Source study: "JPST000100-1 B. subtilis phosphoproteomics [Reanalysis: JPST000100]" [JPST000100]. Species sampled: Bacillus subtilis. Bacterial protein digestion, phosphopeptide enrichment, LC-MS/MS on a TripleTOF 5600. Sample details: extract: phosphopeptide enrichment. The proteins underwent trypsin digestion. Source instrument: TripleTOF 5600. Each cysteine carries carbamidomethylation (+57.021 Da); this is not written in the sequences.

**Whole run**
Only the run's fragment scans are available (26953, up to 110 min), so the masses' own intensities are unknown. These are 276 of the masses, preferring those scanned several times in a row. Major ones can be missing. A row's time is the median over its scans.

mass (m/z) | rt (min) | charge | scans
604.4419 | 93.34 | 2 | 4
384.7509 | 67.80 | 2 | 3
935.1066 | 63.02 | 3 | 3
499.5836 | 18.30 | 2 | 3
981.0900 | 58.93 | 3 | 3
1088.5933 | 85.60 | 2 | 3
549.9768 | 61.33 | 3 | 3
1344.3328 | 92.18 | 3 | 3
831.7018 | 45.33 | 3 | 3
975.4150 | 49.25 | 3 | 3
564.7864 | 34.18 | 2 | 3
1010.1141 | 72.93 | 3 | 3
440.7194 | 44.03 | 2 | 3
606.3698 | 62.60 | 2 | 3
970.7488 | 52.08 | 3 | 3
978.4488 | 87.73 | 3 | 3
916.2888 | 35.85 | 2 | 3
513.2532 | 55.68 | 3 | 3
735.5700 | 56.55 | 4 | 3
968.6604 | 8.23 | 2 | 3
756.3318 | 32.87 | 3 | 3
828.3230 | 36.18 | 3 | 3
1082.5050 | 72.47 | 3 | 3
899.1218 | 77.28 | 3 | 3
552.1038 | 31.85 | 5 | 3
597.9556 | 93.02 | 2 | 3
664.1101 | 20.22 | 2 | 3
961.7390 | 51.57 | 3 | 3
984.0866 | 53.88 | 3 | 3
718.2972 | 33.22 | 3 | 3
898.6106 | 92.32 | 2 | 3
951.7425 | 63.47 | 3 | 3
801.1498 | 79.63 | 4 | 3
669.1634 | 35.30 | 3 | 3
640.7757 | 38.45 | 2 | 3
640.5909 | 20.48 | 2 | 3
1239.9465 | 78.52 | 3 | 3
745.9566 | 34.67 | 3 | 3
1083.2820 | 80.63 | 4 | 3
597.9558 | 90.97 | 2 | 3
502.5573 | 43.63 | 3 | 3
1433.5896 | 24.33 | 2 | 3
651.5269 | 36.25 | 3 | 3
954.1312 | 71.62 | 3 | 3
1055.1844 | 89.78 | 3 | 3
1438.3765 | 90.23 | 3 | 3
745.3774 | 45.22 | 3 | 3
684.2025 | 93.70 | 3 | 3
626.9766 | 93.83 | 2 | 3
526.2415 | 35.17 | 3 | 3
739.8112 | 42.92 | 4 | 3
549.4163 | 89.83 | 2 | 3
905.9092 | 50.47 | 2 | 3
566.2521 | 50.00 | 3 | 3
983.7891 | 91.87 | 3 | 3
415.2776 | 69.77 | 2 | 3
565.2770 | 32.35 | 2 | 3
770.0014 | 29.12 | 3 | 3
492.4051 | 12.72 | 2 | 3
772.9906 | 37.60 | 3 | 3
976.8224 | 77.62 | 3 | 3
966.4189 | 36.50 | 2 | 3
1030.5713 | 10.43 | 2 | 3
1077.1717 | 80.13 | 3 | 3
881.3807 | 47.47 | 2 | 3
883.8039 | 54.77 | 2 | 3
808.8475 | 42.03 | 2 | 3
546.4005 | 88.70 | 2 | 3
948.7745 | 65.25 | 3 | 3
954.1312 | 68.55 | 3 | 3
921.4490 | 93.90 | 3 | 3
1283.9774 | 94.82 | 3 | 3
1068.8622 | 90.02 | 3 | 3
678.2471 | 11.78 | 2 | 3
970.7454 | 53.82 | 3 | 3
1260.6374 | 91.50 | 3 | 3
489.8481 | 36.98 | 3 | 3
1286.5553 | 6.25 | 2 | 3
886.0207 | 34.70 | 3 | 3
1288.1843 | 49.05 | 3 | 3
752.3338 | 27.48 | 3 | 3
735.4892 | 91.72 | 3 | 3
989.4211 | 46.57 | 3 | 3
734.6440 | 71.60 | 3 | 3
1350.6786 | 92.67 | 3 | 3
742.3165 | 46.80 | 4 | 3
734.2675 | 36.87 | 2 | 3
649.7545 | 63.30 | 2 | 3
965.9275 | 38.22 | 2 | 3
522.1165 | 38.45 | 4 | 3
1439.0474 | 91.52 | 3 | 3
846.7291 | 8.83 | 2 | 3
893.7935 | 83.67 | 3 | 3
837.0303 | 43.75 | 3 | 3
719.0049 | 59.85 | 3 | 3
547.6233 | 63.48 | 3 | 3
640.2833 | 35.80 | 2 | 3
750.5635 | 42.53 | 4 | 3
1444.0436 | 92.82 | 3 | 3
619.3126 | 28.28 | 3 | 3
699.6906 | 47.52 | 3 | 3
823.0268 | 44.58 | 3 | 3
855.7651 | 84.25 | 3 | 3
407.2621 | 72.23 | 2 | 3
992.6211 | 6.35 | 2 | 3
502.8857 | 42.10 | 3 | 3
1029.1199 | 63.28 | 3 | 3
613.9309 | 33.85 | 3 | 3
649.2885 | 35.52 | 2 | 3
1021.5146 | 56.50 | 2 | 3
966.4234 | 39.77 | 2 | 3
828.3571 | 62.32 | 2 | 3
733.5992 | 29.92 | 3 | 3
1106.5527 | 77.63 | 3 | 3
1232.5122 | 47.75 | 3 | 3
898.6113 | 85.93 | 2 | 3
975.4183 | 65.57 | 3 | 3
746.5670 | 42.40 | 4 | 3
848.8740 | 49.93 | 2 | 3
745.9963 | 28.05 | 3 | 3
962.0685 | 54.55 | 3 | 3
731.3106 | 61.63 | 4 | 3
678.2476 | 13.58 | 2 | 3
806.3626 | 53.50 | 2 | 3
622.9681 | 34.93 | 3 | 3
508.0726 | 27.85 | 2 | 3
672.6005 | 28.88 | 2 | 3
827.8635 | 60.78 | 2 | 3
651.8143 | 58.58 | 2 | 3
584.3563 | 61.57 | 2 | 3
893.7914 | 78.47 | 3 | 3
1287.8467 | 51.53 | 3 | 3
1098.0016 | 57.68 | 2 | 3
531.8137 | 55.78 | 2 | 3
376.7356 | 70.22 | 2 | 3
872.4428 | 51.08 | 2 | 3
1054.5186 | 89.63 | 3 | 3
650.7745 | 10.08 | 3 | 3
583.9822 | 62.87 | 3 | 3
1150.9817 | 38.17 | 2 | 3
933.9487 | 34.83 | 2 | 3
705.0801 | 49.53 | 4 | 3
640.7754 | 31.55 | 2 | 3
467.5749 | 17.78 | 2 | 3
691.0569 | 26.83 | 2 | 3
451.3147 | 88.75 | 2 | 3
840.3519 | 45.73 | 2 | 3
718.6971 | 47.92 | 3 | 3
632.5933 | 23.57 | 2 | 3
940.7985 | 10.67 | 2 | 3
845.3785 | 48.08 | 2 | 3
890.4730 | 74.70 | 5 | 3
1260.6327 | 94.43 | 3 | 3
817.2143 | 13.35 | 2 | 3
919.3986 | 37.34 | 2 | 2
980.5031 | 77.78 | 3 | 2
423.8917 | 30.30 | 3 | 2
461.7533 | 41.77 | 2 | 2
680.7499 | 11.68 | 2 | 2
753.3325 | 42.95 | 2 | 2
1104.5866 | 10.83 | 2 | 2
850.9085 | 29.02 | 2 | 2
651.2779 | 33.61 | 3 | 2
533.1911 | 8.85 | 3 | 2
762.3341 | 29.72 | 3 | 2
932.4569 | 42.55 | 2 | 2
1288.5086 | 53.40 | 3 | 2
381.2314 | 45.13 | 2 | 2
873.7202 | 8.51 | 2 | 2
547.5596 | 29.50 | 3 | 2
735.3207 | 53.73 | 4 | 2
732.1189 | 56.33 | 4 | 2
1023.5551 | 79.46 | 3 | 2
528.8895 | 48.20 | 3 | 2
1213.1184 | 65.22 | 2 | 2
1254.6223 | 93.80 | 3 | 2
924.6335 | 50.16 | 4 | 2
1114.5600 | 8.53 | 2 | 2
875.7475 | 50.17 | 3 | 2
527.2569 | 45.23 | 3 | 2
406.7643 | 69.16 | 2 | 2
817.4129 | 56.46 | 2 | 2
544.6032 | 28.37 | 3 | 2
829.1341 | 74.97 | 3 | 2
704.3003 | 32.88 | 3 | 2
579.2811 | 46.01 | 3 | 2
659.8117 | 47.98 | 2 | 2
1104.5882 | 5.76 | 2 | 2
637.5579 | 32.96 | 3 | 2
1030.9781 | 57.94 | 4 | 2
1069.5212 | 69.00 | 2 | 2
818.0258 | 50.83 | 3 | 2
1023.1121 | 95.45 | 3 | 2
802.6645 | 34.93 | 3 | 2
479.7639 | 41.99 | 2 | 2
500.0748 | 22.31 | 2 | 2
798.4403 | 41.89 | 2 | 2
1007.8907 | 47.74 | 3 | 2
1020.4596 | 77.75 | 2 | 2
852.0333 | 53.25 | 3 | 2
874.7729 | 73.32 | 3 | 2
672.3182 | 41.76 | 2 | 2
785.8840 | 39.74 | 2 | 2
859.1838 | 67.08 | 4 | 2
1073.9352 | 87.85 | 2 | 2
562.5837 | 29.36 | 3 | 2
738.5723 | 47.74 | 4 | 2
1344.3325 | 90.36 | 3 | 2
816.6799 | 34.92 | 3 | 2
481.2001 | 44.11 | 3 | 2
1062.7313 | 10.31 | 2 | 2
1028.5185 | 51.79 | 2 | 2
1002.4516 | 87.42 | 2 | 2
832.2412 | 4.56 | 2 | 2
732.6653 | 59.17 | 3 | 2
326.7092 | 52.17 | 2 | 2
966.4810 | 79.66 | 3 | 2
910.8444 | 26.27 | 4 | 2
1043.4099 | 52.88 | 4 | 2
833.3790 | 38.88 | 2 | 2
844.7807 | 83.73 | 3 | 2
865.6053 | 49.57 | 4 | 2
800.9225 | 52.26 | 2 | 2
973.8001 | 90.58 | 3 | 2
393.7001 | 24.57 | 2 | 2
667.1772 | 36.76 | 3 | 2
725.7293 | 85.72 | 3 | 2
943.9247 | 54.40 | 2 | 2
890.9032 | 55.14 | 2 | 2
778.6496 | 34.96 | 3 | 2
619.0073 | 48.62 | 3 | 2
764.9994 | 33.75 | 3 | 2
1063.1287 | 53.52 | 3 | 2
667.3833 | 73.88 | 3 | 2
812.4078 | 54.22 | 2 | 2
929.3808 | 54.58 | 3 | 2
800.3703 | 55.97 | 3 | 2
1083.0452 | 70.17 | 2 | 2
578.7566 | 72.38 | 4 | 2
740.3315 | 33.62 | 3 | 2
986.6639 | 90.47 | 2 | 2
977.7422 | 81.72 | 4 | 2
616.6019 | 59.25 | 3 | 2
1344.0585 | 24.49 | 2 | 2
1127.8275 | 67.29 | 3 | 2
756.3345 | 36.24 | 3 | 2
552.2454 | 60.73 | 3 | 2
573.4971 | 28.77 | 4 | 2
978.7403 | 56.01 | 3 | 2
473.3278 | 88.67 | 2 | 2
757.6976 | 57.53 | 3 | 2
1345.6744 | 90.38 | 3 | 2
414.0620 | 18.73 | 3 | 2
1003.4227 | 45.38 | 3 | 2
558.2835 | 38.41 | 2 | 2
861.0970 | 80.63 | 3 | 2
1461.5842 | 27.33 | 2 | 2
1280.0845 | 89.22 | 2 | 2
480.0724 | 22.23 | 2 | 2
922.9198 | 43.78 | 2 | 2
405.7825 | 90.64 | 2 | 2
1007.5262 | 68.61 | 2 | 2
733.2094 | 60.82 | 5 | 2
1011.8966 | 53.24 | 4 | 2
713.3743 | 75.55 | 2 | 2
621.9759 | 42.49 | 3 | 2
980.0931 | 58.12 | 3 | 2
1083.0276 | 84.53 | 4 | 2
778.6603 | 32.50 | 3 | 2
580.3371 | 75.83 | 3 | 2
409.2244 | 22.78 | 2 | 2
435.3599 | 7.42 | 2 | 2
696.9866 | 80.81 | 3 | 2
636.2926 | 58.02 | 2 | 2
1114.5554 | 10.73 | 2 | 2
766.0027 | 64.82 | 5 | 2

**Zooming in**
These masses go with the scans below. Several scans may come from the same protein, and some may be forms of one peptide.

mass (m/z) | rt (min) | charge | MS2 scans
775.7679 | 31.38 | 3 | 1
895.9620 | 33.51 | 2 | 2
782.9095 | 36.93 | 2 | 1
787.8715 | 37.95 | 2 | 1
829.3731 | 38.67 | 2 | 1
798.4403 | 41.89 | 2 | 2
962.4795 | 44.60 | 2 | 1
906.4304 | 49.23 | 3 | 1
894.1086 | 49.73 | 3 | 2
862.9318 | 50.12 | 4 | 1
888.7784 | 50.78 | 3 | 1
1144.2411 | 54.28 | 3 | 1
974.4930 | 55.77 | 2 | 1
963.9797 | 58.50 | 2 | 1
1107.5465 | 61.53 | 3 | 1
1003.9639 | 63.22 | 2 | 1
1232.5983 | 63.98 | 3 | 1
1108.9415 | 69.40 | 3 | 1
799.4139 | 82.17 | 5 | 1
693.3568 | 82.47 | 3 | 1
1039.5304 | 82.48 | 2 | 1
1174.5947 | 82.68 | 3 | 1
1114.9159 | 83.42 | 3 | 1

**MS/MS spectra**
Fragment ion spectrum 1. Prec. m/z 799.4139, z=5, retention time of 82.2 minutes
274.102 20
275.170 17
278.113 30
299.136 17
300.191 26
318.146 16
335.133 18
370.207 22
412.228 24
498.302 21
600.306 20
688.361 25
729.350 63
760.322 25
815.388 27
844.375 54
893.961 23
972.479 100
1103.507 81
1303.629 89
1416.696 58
Proposed peptides: {"SLVTDGANGYVIEQYNIEKLGQAIISLMKDESTHQK": 0.90}
Source protein: Poly(glycerol-phosphate) alpha-glucosyltransferase (tagE, P13484)
Annotation: 274.102: internal TDG, 275.170: y_2, 278.113: internal YN, 300.191: b_3, 335.133: internal NGY, 370.207: internal LGQA, 412.228: y_3, 600.306: y_5, 729.350: y_6, 815.388: b_9, 844.375: y_7, 972.479: y_8, 1103.507: y_9, 1303.629: y_11, 1416.696: y_12

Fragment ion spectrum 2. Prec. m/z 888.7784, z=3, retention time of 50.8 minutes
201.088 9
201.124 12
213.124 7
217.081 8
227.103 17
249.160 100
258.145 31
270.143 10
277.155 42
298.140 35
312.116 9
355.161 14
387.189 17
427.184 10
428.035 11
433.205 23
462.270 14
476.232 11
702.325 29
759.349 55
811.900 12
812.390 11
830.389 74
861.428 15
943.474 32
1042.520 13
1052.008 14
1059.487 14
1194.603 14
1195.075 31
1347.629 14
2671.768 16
Proposed peptides: {"YLSSLKEERMAAQDVLAGPEAEEK": 0.90}
Source protein: 6-phosphogluconate dehydrogenase, NAD(+)-dependent, decarboxylating (gntZ, P12013)
Annotation: 201.088: internal EA, 201.124: internal LS, 227.103: internal PE, 249.160: a_2, 258.145: y_2-H2O, 277.155: b_2, 298.140: internal PEA, 355.161: internal AGPE, 387.189: y_3-H2O, 427.184: internal PEAE, 433.205: b_4-H2O, 476.232: y_4, 702.325: y_6, 759.349: y_7, 811.900: b_14^2+, 812.390: y_8-H2O, 830.389: y_8, 861.428: b_15^2+, 943.474: y_9, 1042.520: y_19-NH3^2+, 1194.603: y_22^2+, 1195.075: b_22^2+

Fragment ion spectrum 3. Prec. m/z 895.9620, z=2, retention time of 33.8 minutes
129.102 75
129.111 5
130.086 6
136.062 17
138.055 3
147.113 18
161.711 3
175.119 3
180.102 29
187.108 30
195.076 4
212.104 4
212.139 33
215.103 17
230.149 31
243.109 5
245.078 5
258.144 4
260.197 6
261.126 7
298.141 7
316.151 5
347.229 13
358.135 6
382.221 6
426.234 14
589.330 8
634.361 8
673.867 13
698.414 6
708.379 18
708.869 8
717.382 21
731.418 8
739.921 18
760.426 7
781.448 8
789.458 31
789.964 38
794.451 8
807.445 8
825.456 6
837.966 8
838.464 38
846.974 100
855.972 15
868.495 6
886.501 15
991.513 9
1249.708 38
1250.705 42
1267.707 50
Proposed peptides: {"DVT(+79.97)KPQRPSLNQSIK": 0.98}
Source protein: Cell division protein FtsZ (ftsZ, P17865)
Annotation: 129.102: y_1-H2O, 130.086: y_1-NH3, 147.113: y_1, 187.108: a_2, 215.103: b_2, 243.109: internal NQ, 260.197: y_2, 298.141: b_3-H3PO4, 347.229: y_3, 382.221: internal PQR, 426.234: b_4-H3PO4, 589.330: y_5, 634.361: y_11^2+, 673.867: b_12-H3PO4^2+, 698.414: y_12^2+, 717.382: b_13-H3PO4^2+, 739.921: y_13-H3PO4^2+, 807.445: b_7-H3PO4, 846.974: prec-H3PO4^2+, 868.495: y_8-H2O, 886.501: y_8, 1249.708: y_11-H2O, 1250.705: y_11-H2O 13C, 1267.707: y_11

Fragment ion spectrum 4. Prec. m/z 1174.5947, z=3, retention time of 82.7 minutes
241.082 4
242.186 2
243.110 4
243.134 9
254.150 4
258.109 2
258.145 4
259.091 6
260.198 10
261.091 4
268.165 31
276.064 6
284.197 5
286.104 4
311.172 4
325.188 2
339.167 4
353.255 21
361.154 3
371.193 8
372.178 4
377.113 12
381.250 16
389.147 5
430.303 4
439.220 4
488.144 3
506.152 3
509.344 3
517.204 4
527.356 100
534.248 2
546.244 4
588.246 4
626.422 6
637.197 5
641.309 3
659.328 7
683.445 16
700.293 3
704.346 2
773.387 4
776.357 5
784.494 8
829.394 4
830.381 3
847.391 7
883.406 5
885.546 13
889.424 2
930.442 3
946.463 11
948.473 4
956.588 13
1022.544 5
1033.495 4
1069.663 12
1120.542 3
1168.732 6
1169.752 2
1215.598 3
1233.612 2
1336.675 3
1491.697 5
Proposed peptides: {"LEQYGGQAVSSIEELMETCDIVIATTGVPGLIK": 0.99}
Source protein: NAD-dependent malic enzyme 1 (mleA, P54572)
Annotation: 241.082: internal EE-H2O, 242.186: y_2-H2O, 243.110: internal GGQ, 243.134: b_2, 254.150: internal GVP, 258.109: internal EQ, 258.145: internal AVS, 259.091: internal EE, 260.198: y_2, 261.091: internal ME, 268.165: internal PGL, 276.064: internal CD, 284.197: internal VIA, 311.172: internal GVPG, 371.193: b_3, 372.178: internal IEE, 377.113: internal TCD, 381.250: internal PGLI, 389.147: internal CDI, 430.303: y_4, 506.152: internal ETCD, 527.356: y_5, 626.422: y_6, 683.445: y_7, 776.357: b_7, 784.494: y_8, 847.391: b_8, 885.546: y_9, 946.463: b_9, 1033.495: b_10, 1069.663: y_11, 1168.732: y_12, 1215.598: b_12-H2O, 1233.612: b_12, 1491.697: b_14

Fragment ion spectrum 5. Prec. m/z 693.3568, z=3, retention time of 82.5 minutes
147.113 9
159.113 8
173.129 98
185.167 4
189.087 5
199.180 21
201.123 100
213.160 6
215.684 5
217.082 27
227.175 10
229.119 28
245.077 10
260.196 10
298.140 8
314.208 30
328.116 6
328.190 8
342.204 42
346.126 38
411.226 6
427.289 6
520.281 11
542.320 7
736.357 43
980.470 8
Proposed peptides: {"SLLIDIVDETGSVSEEMLK": 0.90}
Source protein: Endoribonuclease YbeY (ybeY, P46347)
Annotation: 147.113: y_1, 173.129: a_2, 189.087: internal SE-CO, 199.180: internal LL-CO, 201.123: b_2, 213.160: internal IV, 217.082: internal SE, 227.175: internal LL, 229.119: internal ID, 245.077: internal DE, 260.196: y_2, 314.208: b_3, 328.116: internal DET-H2O, 342.204: internal LID, 346.126: internal DET, 427.289: b_4, 520.281: y_4, 542.320: b_5, 736.357: y_6

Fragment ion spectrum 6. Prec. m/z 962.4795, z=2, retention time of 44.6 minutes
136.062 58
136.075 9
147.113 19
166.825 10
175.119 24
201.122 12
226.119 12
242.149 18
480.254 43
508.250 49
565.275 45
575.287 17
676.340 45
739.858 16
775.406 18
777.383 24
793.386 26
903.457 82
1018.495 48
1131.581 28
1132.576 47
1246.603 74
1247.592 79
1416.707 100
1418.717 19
Proposed peptides: {"LAGEHGIDLDQVTGTGAGGR": 0.99}
Source protein: Lipoamide acyltransferase component of branched-chain alpha-keto acid dehydrogenase complex (bfmBB, P37942)
Annotation: 175.119: y_1, 201.122: internal VT, 242.149: b_3, 480.254: a_5, 508.250: b_5, 565.275: b_6, 575.287: y_7, 676.340: y_8, 775.406: y_9, 777.383: y_16^2+, 793.386: b_8, 903.457: y_10, 1018.495: y_11, 1131.581: y_12, 1246.603: y_13, 1416.707: y_15

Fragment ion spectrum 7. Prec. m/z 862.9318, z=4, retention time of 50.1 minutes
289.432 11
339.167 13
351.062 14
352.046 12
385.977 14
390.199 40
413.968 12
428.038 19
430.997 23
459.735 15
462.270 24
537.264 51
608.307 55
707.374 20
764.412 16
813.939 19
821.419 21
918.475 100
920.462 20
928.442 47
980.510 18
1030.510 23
Proposed peptides: {"GVAFAKRIETGM(+15.99)IHVNDTTINDEPNVAFGGEK selected as M+2": 0.75, "GVAFAKRIETGM(+15.99)IHVNDTTIN(+0.98)DEPNVAFGGEK selected as M+1": 0.05, "GVAFAKRIETGM(+15.99)IHVN(+0.98)DTTINDEPNVAFGGEK selected as M+1": 0.05}
Either deamidation, or the instrument picked a heavier isotope.
Source protein: Benzaldehyde dehydrogenase YfmT (yfmT, O06478)
Annotation for the leading candidate: 390.199: y_4, 459.735: y_9^2+, 537.264: y_5, 608.307: y_6, 707.374: y_7, 764.412: b_14^2+, 813.939: b_15^2+, 821.419: y_8, 918.475: y_9

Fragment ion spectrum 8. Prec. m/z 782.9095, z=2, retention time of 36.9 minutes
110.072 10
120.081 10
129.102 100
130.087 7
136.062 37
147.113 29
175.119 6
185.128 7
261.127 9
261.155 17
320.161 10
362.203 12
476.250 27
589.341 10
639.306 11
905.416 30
Proposed peptides: {"KLTAFVHEYSQNK": 0.90}
Source protein: Uroporphyrinogen decarboxylase (hemE, P32395)
Annotation: 110.072: Imm-H, 120.081: Imm-F, 129.102: y_1-H2O, 130.087: y_1-NH3, 147.113: y_1, 261.155: y_2, 320.161: internal TAF, 476.250: y_4, 639.306: y_5, 905.416: y_7

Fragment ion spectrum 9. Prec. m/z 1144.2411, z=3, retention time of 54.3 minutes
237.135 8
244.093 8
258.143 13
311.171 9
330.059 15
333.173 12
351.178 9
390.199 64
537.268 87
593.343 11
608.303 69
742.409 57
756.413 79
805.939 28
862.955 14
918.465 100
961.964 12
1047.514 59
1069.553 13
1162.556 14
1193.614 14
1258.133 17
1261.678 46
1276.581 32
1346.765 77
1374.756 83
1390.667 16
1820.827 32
Proposed peptides: {"GVAFAKRIETGMIHVNDTTINDEPNVAFGGEK": 0.90}
Source protein: Benzaldehyde dehydrogenase YfmT (yfmT, O06478)
Annotation: 237.135: internal HV, 244.093: internal GGE, 258.143: y_2-H2O, 311.171: internal PNV, 333.173: y_3, 351.178: internal HVN, 390.199: y_4, 537.268: y_5, 608.303: y_6, 756.413: b_14^2+, 805.939: b_15^2+, 862.955: b_16^2+, 918.465: y_9, 1047.514: y_10, 1069.553: b_20-NH3^2+, 1162.556: y_11, 1261.678: b_12, 1276.581: y_12, 1346.765: a_13, 1374.756: b_13, 1820.827: y_17

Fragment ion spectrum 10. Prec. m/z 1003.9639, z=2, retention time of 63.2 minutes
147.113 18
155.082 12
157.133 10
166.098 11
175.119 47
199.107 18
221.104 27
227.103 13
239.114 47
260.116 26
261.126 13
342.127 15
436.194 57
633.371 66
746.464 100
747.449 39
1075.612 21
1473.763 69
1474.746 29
Proposed peptides: {"HTS(+79.97)QPADDTLDIPTFLR": 0.80, "HT(+79.97)SQPADDTLDIPTFLR": 0.10}
The fragments leave the site open.
Source protein: Cell division protein FtsZ (ftsZ, P17865)
Annotation for the leading candidate: 175.119: y_1, 199.107: internal PT, 221.104: b_2-H2O, 239.114: b_2, 436.194: b_4-H3PO4, 633.371: y_5, 746.464: y_6, 1075.612: y_9, 1473.763: y_13

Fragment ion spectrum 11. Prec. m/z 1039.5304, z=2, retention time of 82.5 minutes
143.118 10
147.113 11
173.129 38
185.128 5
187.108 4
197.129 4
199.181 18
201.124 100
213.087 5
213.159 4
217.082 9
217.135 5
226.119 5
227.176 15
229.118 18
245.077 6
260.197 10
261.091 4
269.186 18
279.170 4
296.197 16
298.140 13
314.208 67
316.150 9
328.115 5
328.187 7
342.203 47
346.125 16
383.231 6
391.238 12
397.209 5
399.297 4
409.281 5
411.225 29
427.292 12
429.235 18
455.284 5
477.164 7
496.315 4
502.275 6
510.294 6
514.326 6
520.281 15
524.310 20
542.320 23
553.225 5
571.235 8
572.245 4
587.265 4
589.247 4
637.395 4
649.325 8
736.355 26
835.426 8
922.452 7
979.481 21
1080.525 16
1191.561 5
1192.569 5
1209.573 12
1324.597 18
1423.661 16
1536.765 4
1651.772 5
The same neutral mass as scan 5, at another charge and at about the same time. Recurring here: that scan's b_2, b_3, b_4, b_5, y_1, y_2, y_4 and y_6.
Proposed peptides: {"SLLIDIVDETGSVSEEMLK": 0.99}
Source protein: Endoribonuclease YbeY (ybeY, P46347)
Annotation: 147.113: y_1, 173.129: a_2, 187.108: internal SV, 199.181: internal LL-CO, 201.124: b_2, 213.159: internal IV, 217.082: internal SE, 227.176: internal LL, 229.118: internal ID, 245.077: internal DE, 260.197: y_2, 261.091: internal EM, 296.197: b_3-H2O, 298.140: internal VSE-H2O, 314.208: b_3, 316.150: internal VSE, 328.115: internal DET-H2O, 328.187: internal DIV, 342.203: internal LID, 346.125: internal DET, 391.238: y_3, 399.297: a_4, 409.281: b_4-H2O, 427.292: b_4, 455.284: internal LLID, 477.164: internal SEEM, 502.275: y_4-H2O, 514.326: a_5, 520.281: y_4, 524.310: b_5-H2O, 542.320: b_5, 637.395: b_6-H2O, 649.325: y_5, 736.355: y_6, 835.426: y_7, 922.452: y_8, 979.481: y_9, 1080.525: y_10, 1191.561: y_11-H2O, 1192.569: y_11-H2O 13C, 1209.573: y_11, 1324.597: y_12, 1423.661: y_13, 1651.772: y_15

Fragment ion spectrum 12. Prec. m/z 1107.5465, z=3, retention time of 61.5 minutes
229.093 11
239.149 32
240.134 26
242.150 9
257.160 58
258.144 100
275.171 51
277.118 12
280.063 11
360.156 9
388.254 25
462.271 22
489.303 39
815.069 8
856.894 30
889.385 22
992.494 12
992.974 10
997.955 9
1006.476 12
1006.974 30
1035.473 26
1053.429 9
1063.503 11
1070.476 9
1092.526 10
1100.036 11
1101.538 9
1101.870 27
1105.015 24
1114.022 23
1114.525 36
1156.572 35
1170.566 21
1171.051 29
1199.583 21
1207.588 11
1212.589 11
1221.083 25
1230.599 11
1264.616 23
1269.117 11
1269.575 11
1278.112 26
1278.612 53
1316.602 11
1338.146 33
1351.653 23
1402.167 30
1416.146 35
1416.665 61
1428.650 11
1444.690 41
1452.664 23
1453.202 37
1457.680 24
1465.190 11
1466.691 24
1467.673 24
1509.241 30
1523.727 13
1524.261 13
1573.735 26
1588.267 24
Proposed peptides: not identified

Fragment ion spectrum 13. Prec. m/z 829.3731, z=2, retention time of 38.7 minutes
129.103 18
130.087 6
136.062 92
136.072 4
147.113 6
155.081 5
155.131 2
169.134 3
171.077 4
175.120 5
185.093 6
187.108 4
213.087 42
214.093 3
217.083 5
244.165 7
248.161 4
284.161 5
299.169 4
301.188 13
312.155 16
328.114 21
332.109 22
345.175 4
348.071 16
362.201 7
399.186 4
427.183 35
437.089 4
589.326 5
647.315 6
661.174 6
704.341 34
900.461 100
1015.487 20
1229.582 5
Proposed peptides: {"TDDPDVDPVGSCVGPK": 0.99}
Source protein: Transcription termination/antitermination protein NusA (nusA, P32727)
Annotation: 129.103: y_1-H2O, 130.087: y_1-NH3, 147.113: y_1, 155.081: internal GP, 185.093: internal DP-CO, 213.087: internal DP, 217.083: b_2, 244.165: y_2, 284.161: y_3-NH3, 301.188: y_3, 312.155: internal PDV, 328.114: internal DDP, 332.109: b_3, 427.183: internal DPDV, 647.315: y_6, 704.341: y_7, 900.461: y_9, 1015.487: y_10, 1229.582: y_12

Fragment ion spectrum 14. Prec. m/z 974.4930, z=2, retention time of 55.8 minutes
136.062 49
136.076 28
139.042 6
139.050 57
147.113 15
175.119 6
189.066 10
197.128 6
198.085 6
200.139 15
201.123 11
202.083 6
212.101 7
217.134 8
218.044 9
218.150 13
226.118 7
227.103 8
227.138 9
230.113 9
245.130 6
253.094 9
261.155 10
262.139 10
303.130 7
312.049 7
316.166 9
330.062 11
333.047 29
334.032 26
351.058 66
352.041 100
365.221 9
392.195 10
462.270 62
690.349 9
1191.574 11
Proposed peptides: {"TSNITQLVADQSGQIMNK": 0.90}
Source protein: Uncharacterized protein YtxH (ytxH, P40780)
Annotation: 147.113: y_1, 261.155: y_2, 303.130: b_3, 392.195: y_3

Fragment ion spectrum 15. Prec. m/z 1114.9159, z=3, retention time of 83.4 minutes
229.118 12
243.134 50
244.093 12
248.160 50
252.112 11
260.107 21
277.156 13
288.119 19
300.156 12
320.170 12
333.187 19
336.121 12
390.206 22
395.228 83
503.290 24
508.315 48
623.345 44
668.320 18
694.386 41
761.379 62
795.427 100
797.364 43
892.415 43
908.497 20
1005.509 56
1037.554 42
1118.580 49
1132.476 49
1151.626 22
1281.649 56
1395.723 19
Proposed peptides: {"TILEKAVTYIEENEEAIIYLIMEELGGTR selected as M+2": 0.45, "TILEKAVTYIEENEEAIIYLIMEEIGGTR selected as M+2": 0.45, "something unlisted": 0.10}
Mass alone cannot separate the I and L versions.
Source protein: Benzaldehyde dehydrogenase YfmT (yfmT, O06478)
Annotation for the leading candidate: 300.156: internal ELG, 333.187: y_3, 390.206: y_4, 503.290: y_5, 761.379: y_7, 892.415: y_8, 1005.509: y_9, 1118.580: y_10, 1281.649: y_11

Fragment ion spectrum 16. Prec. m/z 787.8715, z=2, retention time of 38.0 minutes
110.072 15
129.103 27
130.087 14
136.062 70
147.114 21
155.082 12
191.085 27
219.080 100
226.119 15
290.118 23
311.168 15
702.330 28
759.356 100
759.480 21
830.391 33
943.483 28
Relative to scan 2, this peptide measures about 1089.58 Da lighter. Shared peaks include that scan's y_6, y_7, y_8 and y_9.
Proposed peptides: {"M(+15.99)AAQDVLAGPEAEEK": 0.99}
Source protein: 6-phosphogluconate dehydrogenase, NAD(+)-dependent, decarboxylating (gntZ, P12013)
Annotation: 129.103: y_1-H2O, 130.087: y_1-NH3, 147.114: y_1, 155.082: b_2-CH4SO, 191.085: a_2, 219.080: b_2, 226.119: b_3-CH4SO, 290.118: b_3, 702.330: y_6, 759.356: y_7, 830.391: y_8, 943.483: y_9

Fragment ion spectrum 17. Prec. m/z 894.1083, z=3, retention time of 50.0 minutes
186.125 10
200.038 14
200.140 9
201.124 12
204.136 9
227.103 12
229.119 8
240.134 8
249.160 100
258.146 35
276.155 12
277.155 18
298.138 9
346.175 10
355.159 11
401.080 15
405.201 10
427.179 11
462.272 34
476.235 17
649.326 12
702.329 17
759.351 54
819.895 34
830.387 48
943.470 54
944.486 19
Against scan 2, this peptide measures about 15.99 Da heavier. Shared peaks include that scan's b_2, y_4, y_6, y_7, y_8 and y_9. Moved by the same mass, divided by the ion's charge: scan 2's b_14^2+ to 819.895.
Proposed peptides: {"YLSSLKEERM(+15.99)AAQDVLAGPEAEEK": 0.90}
Source protein: 6-phosphogluconate dehydrogenase, NAD(+)-dependent, decarboxylating (gntZ, P12013)
Annotation: 201.124: internal LS, 227.103: internal PE, 249.160: a_2, 258.146: y_2-H2O, 276.155: y_2, 277.155: b_2, 298.138: internal PEA, 346.175: b_3-H2O, 355.159: internal AGPE, 405.201: y_3, 427.179: internal PEAE, 476.235: y_4, 702.329: y_6, 759.351: y_7, 819.895: b_14^2+, 830.387: y_8, 943.470: y_9

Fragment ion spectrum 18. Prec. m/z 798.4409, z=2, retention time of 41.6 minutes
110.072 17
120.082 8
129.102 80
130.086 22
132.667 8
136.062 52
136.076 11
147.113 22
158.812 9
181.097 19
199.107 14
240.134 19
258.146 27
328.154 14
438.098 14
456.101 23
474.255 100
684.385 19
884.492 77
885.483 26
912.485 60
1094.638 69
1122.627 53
Proposed peptides: {"RSGASVSGPIPLPTEK": 0.60, "something unlisted": 0.40}
Source protein: Small ribosomal subunit protein uS10 (rpsJ, P21471), if the peptide is right
Annotation: 129.102: y_1-H2O, 130.086: y_1-NH3, 147.113: y_1, 258.146: y_2-H2O, 474.255: y_4, 684.385: y_6, 884.492: a_10, 912.485: b_10, 1094.638: a_12, 1122.627: b_12

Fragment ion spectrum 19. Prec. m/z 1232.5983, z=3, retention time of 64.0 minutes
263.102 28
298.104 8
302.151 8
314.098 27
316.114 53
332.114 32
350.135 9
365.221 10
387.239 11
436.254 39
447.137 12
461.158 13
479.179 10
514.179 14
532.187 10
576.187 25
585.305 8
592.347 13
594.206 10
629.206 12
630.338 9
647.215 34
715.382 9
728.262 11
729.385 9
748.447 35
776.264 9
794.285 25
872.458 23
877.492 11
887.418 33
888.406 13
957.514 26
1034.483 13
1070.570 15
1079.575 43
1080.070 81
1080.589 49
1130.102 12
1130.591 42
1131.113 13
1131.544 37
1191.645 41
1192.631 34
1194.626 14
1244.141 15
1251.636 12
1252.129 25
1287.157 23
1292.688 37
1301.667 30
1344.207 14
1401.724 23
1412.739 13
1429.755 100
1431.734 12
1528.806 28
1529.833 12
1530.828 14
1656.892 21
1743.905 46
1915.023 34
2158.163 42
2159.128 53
Proposed peptides: {"FDSEDEAVDIANETPFGLSGAVHTSNLERGVAFAK selected as M+2": 0.70, "FDSEDEAVDIAN(+0.98)ETPFGLSGAVHTSNLERGVAFAK selected as M+1": 0.30}
Either deamidation, or the instrument picked a heavier isotope.
Source protein: Benzaldehyde dehydrogenase YfmT (yfmT, O06478)
Annotation for the leading candidate: 263.102: b_2, 298.104: internal DEA-H2O, 302.151: internal PFG, 316.114: internal DEA, 350.135: b_3, 365.221: y_3, 436.254: y_4, 447.137: internal DSED, 479.179: b_4, 576.187: b_5-H2O, 592.347: y_6, 594.206: b_5, 715.382: y_13^2+, 748.447: y_7, 776.264: b_7-H2O, 794.285: b_7, 872.458: y_17^2+, 877.492: y_8, 957.514: y_19^2+, 1070.570: y_21-H2O^2+, 1079.575: y_21^2+, 1080.070: y_21^2+ 13C, 1130.102: y_22^2+, 1191.645: y_11, 1194.626: y_23^2+, 1251.636: y_24^2+, 1252.129: y_24^2+ 13C, 1287.157: y_25^2+, 1292.688: y_12, 1412.739: y_13-NH3, 1429.755: y_13, 1528.806: y_14, 1656.892: y_16, 1743.905: y_17, 2158.163: y_21

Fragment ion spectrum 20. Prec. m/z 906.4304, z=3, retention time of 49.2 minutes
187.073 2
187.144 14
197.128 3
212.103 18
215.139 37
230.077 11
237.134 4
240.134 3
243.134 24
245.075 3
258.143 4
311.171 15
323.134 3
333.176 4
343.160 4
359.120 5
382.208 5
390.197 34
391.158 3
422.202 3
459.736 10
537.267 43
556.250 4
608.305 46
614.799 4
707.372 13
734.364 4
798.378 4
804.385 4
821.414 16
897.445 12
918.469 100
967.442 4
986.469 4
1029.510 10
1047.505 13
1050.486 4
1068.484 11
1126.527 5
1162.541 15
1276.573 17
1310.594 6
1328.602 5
Against scan 9, this peptide measures about 713.43 Da lighter. Shared peaks include scan 9's y_3, y_4, y_5, y_6, y_9, y_10, y_11 and y_12.
Proposed peptides: {"IETGM(+15.99)IHVNDTTINDEPNVAFGGEK": 0.99}
Source protein: Benzaldehyde dehydrogenase YfmT (yfmT, O06478)
Annotation: 187.073: internal GE, 212.103: internal PN, 215.139: a_2, 230.077: internal ND, 237.134: internal HV, 243.134: b_2, 245.075: internal DE, 258.143: y_2-H2O, 311.171: internal PNV, 333.176: y_3, 343.160: internal IND, 359.120: internal NDE, 382.208: internal PNVA, 390.197: y_4, 391.158: internal FGGE, 459.736: y_9^2+, 537.267: y_5, 608.305: y_6, 707.372: y_7, 798.378: b_7, 804.385: y_8-NH3, 821.414: y_8, 897.445: b_8, 918.469: y_9, 1029.510: y_10-H2O, 1047.505: y_10, 1126.527: b_10, 1162.541: y_11, 1276.573: y_12, 1310.594: b_12-H2O, 1328.602: b_12

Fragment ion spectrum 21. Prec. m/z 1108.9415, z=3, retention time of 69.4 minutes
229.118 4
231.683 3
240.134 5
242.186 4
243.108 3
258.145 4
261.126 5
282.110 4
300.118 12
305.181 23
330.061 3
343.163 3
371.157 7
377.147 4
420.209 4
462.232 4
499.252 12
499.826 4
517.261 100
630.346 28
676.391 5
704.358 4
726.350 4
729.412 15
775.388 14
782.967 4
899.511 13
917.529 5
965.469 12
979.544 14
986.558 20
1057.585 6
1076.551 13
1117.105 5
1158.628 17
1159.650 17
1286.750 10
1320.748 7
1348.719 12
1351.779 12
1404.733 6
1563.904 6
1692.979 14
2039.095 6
Proposed peptides: {"MLKPLGDRVVIELVESEEKTASGIVLPDSAK selected as M+1": 0.90}
Source protein: Co-chaperonin GroES (groES, P28599)
Annotation: 229.118: internal VE, 240.134: internal EK-H2O, 242.186: internal LK, 258.145: internal EK, 282.110: internal PDS-H2O, 300.118: internal PDS, 305.181: y_3, 371.157: internal PDSA, 420.209: y_4, 499.252: y_5-H2O, 517.261: y_5, 630.346: y_6, 676.391: b_12^2+, 729.412: y_7, 899.511: y_9, 986.558: y_10, 1057.585: y_11, 1158.628: y_12, 1286.750: y_13, 1351.779: b_12, 1563.904: b_14, 1692.979: b_15

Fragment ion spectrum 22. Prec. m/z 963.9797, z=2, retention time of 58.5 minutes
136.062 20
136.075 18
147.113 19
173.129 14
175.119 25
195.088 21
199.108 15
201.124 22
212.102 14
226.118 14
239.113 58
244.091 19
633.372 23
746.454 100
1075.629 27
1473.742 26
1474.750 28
Proposed peptides: {"HTSQPADDTLDIPTFLR": 0.90}
Source protein: Cell division protein FtsZ (ftsZ, P17865)
Annotation: 175.119: y_1, 199.108: internal PT, 226.118: internal QP, 239.113: b_2, 633.372: y_5, 746.454: y_6, 1473.742: y_13, 1474.750: y_13 13C

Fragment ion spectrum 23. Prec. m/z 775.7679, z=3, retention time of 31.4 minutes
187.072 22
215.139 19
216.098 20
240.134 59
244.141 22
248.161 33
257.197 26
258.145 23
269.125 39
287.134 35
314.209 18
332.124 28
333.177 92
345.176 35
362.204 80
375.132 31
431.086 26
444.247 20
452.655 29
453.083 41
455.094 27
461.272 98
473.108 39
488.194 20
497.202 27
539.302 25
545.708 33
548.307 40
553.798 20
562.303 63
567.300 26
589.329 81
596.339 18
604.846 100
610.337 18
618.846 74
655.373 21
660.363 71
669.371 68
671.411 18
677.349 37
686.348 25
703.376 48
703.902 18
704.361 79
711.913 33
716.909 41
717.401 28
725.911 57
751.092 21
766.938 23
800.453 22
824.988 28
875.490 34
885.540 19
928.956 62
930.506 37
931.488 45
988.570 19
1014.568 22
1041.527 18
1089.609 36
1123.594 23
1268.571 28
Proposed peptides: no peptide assigned

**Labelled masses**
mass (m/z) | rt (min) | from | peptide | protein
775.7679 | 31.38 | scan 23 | unknown | -
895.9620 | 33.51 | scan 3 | DVT(+79.97)KPQRPSLNQSIK | ftsZ
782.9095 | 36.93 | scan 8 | KLTAFVHEYSQNK | hemE
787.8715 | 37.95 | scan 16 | M(+15.99)AAQDVLAGPEAEEK | gntZ
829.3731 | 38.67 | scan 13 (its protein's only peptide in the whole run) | TDDPDVDPVGSCVGPK | nusA (rests on one peptide)
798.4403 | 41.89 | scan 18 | RSGASVSGPIPLPTEK (uncertain) | rpsJ, if the peptide is right
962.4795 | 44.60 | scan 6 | LAGEHGIDLDQVTGTGAGGR | bfmBB
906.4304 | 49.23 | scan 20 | IETGM(+15.99)IHVNDTTINDEPNVAFGGEK | yfmT
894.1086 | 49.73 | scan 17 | YLSSLKEERM(+15.99)AAQDVLAGPEAEEK | gntZ
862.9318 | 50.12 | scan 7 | GVAFAKRIETGM(+15.99)IHVNDTTINDEPNVAFGGEK selected as M+2 (uncertain) | yfmT
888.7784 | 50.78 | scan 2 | YLSSLKEERMAAQDVLAGPEAEEK | gntZ
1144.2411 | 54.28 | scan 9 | GVAFAKRIETGMIHVNDTTINDEPNVAFGGEK | yfmT
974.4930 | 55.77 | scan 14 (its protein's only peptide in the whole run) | TSNITQLVADQSGQIMNK | ytxH (rests on one peptide)
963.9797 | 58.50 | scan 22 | HTSQPADDTLDIPTFLR | ftsZ
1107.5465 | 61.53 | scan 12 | unknown | -
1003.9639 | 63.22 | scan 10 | HTS(+79.97)QPADDTLDIPTFLR (site uncertain) | ftsZ
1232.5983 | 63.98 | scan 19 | FDSEDEAVDIANETPFGLSGAVHTSNLERGVAFAK selected as M+2 (uncertain) | yfmT
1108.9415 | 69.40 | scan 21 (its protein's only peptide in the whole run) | MLKPLGDRVVIELVESEEKTASGIVLPDSAK selected as M+1 | groES (rests on one peptide)
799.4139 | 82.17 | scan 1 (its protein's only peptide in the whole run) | SLVTDGANGYVIEQYNIEKLGQAIISLMKDESTHQK | tagE (rests on one peptide)
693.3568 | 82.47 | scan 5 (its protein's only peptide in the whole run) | SLLIDIVDETGSVSEEMLK | ybeY (rests on one peptide)
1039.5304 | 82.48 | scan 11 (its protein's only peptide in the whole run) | SLLIDIVDETGSVSEEMLK | ybeY (rests on one peptide)
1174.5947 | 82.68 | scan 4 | LEQYGGQAVSSIEELMETCDIVIATTGVPGLIK | mleA
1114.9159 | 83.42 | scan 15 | TILEKAVTYIEENEEAIIYLIMEELGGTR selected as M+2 (I or L uncertain) | yfmT

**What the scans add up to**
- Scans 2, 16 and 17: 2 peptides of 6-phosphogluconate dehydrogenase, NAD(+)-dependent, decarboxylating (gntZ, P12013). These scans cover residues 287-310 of its 468 residues.
- Scans 3, 10 and 22: 2 peptides of Cell division protein FtsZ (ftsZ, P17865). These scans cover residues 321-335 and 360-376 of its 382 residues.
- Scans 7, 9, 15, 19 and 20: 4 peptides of Benzaldehyde dehydrogenase YfmT (yfmT, O06478). These scans cover residues 71-99 and 392-452 of its 485 residues.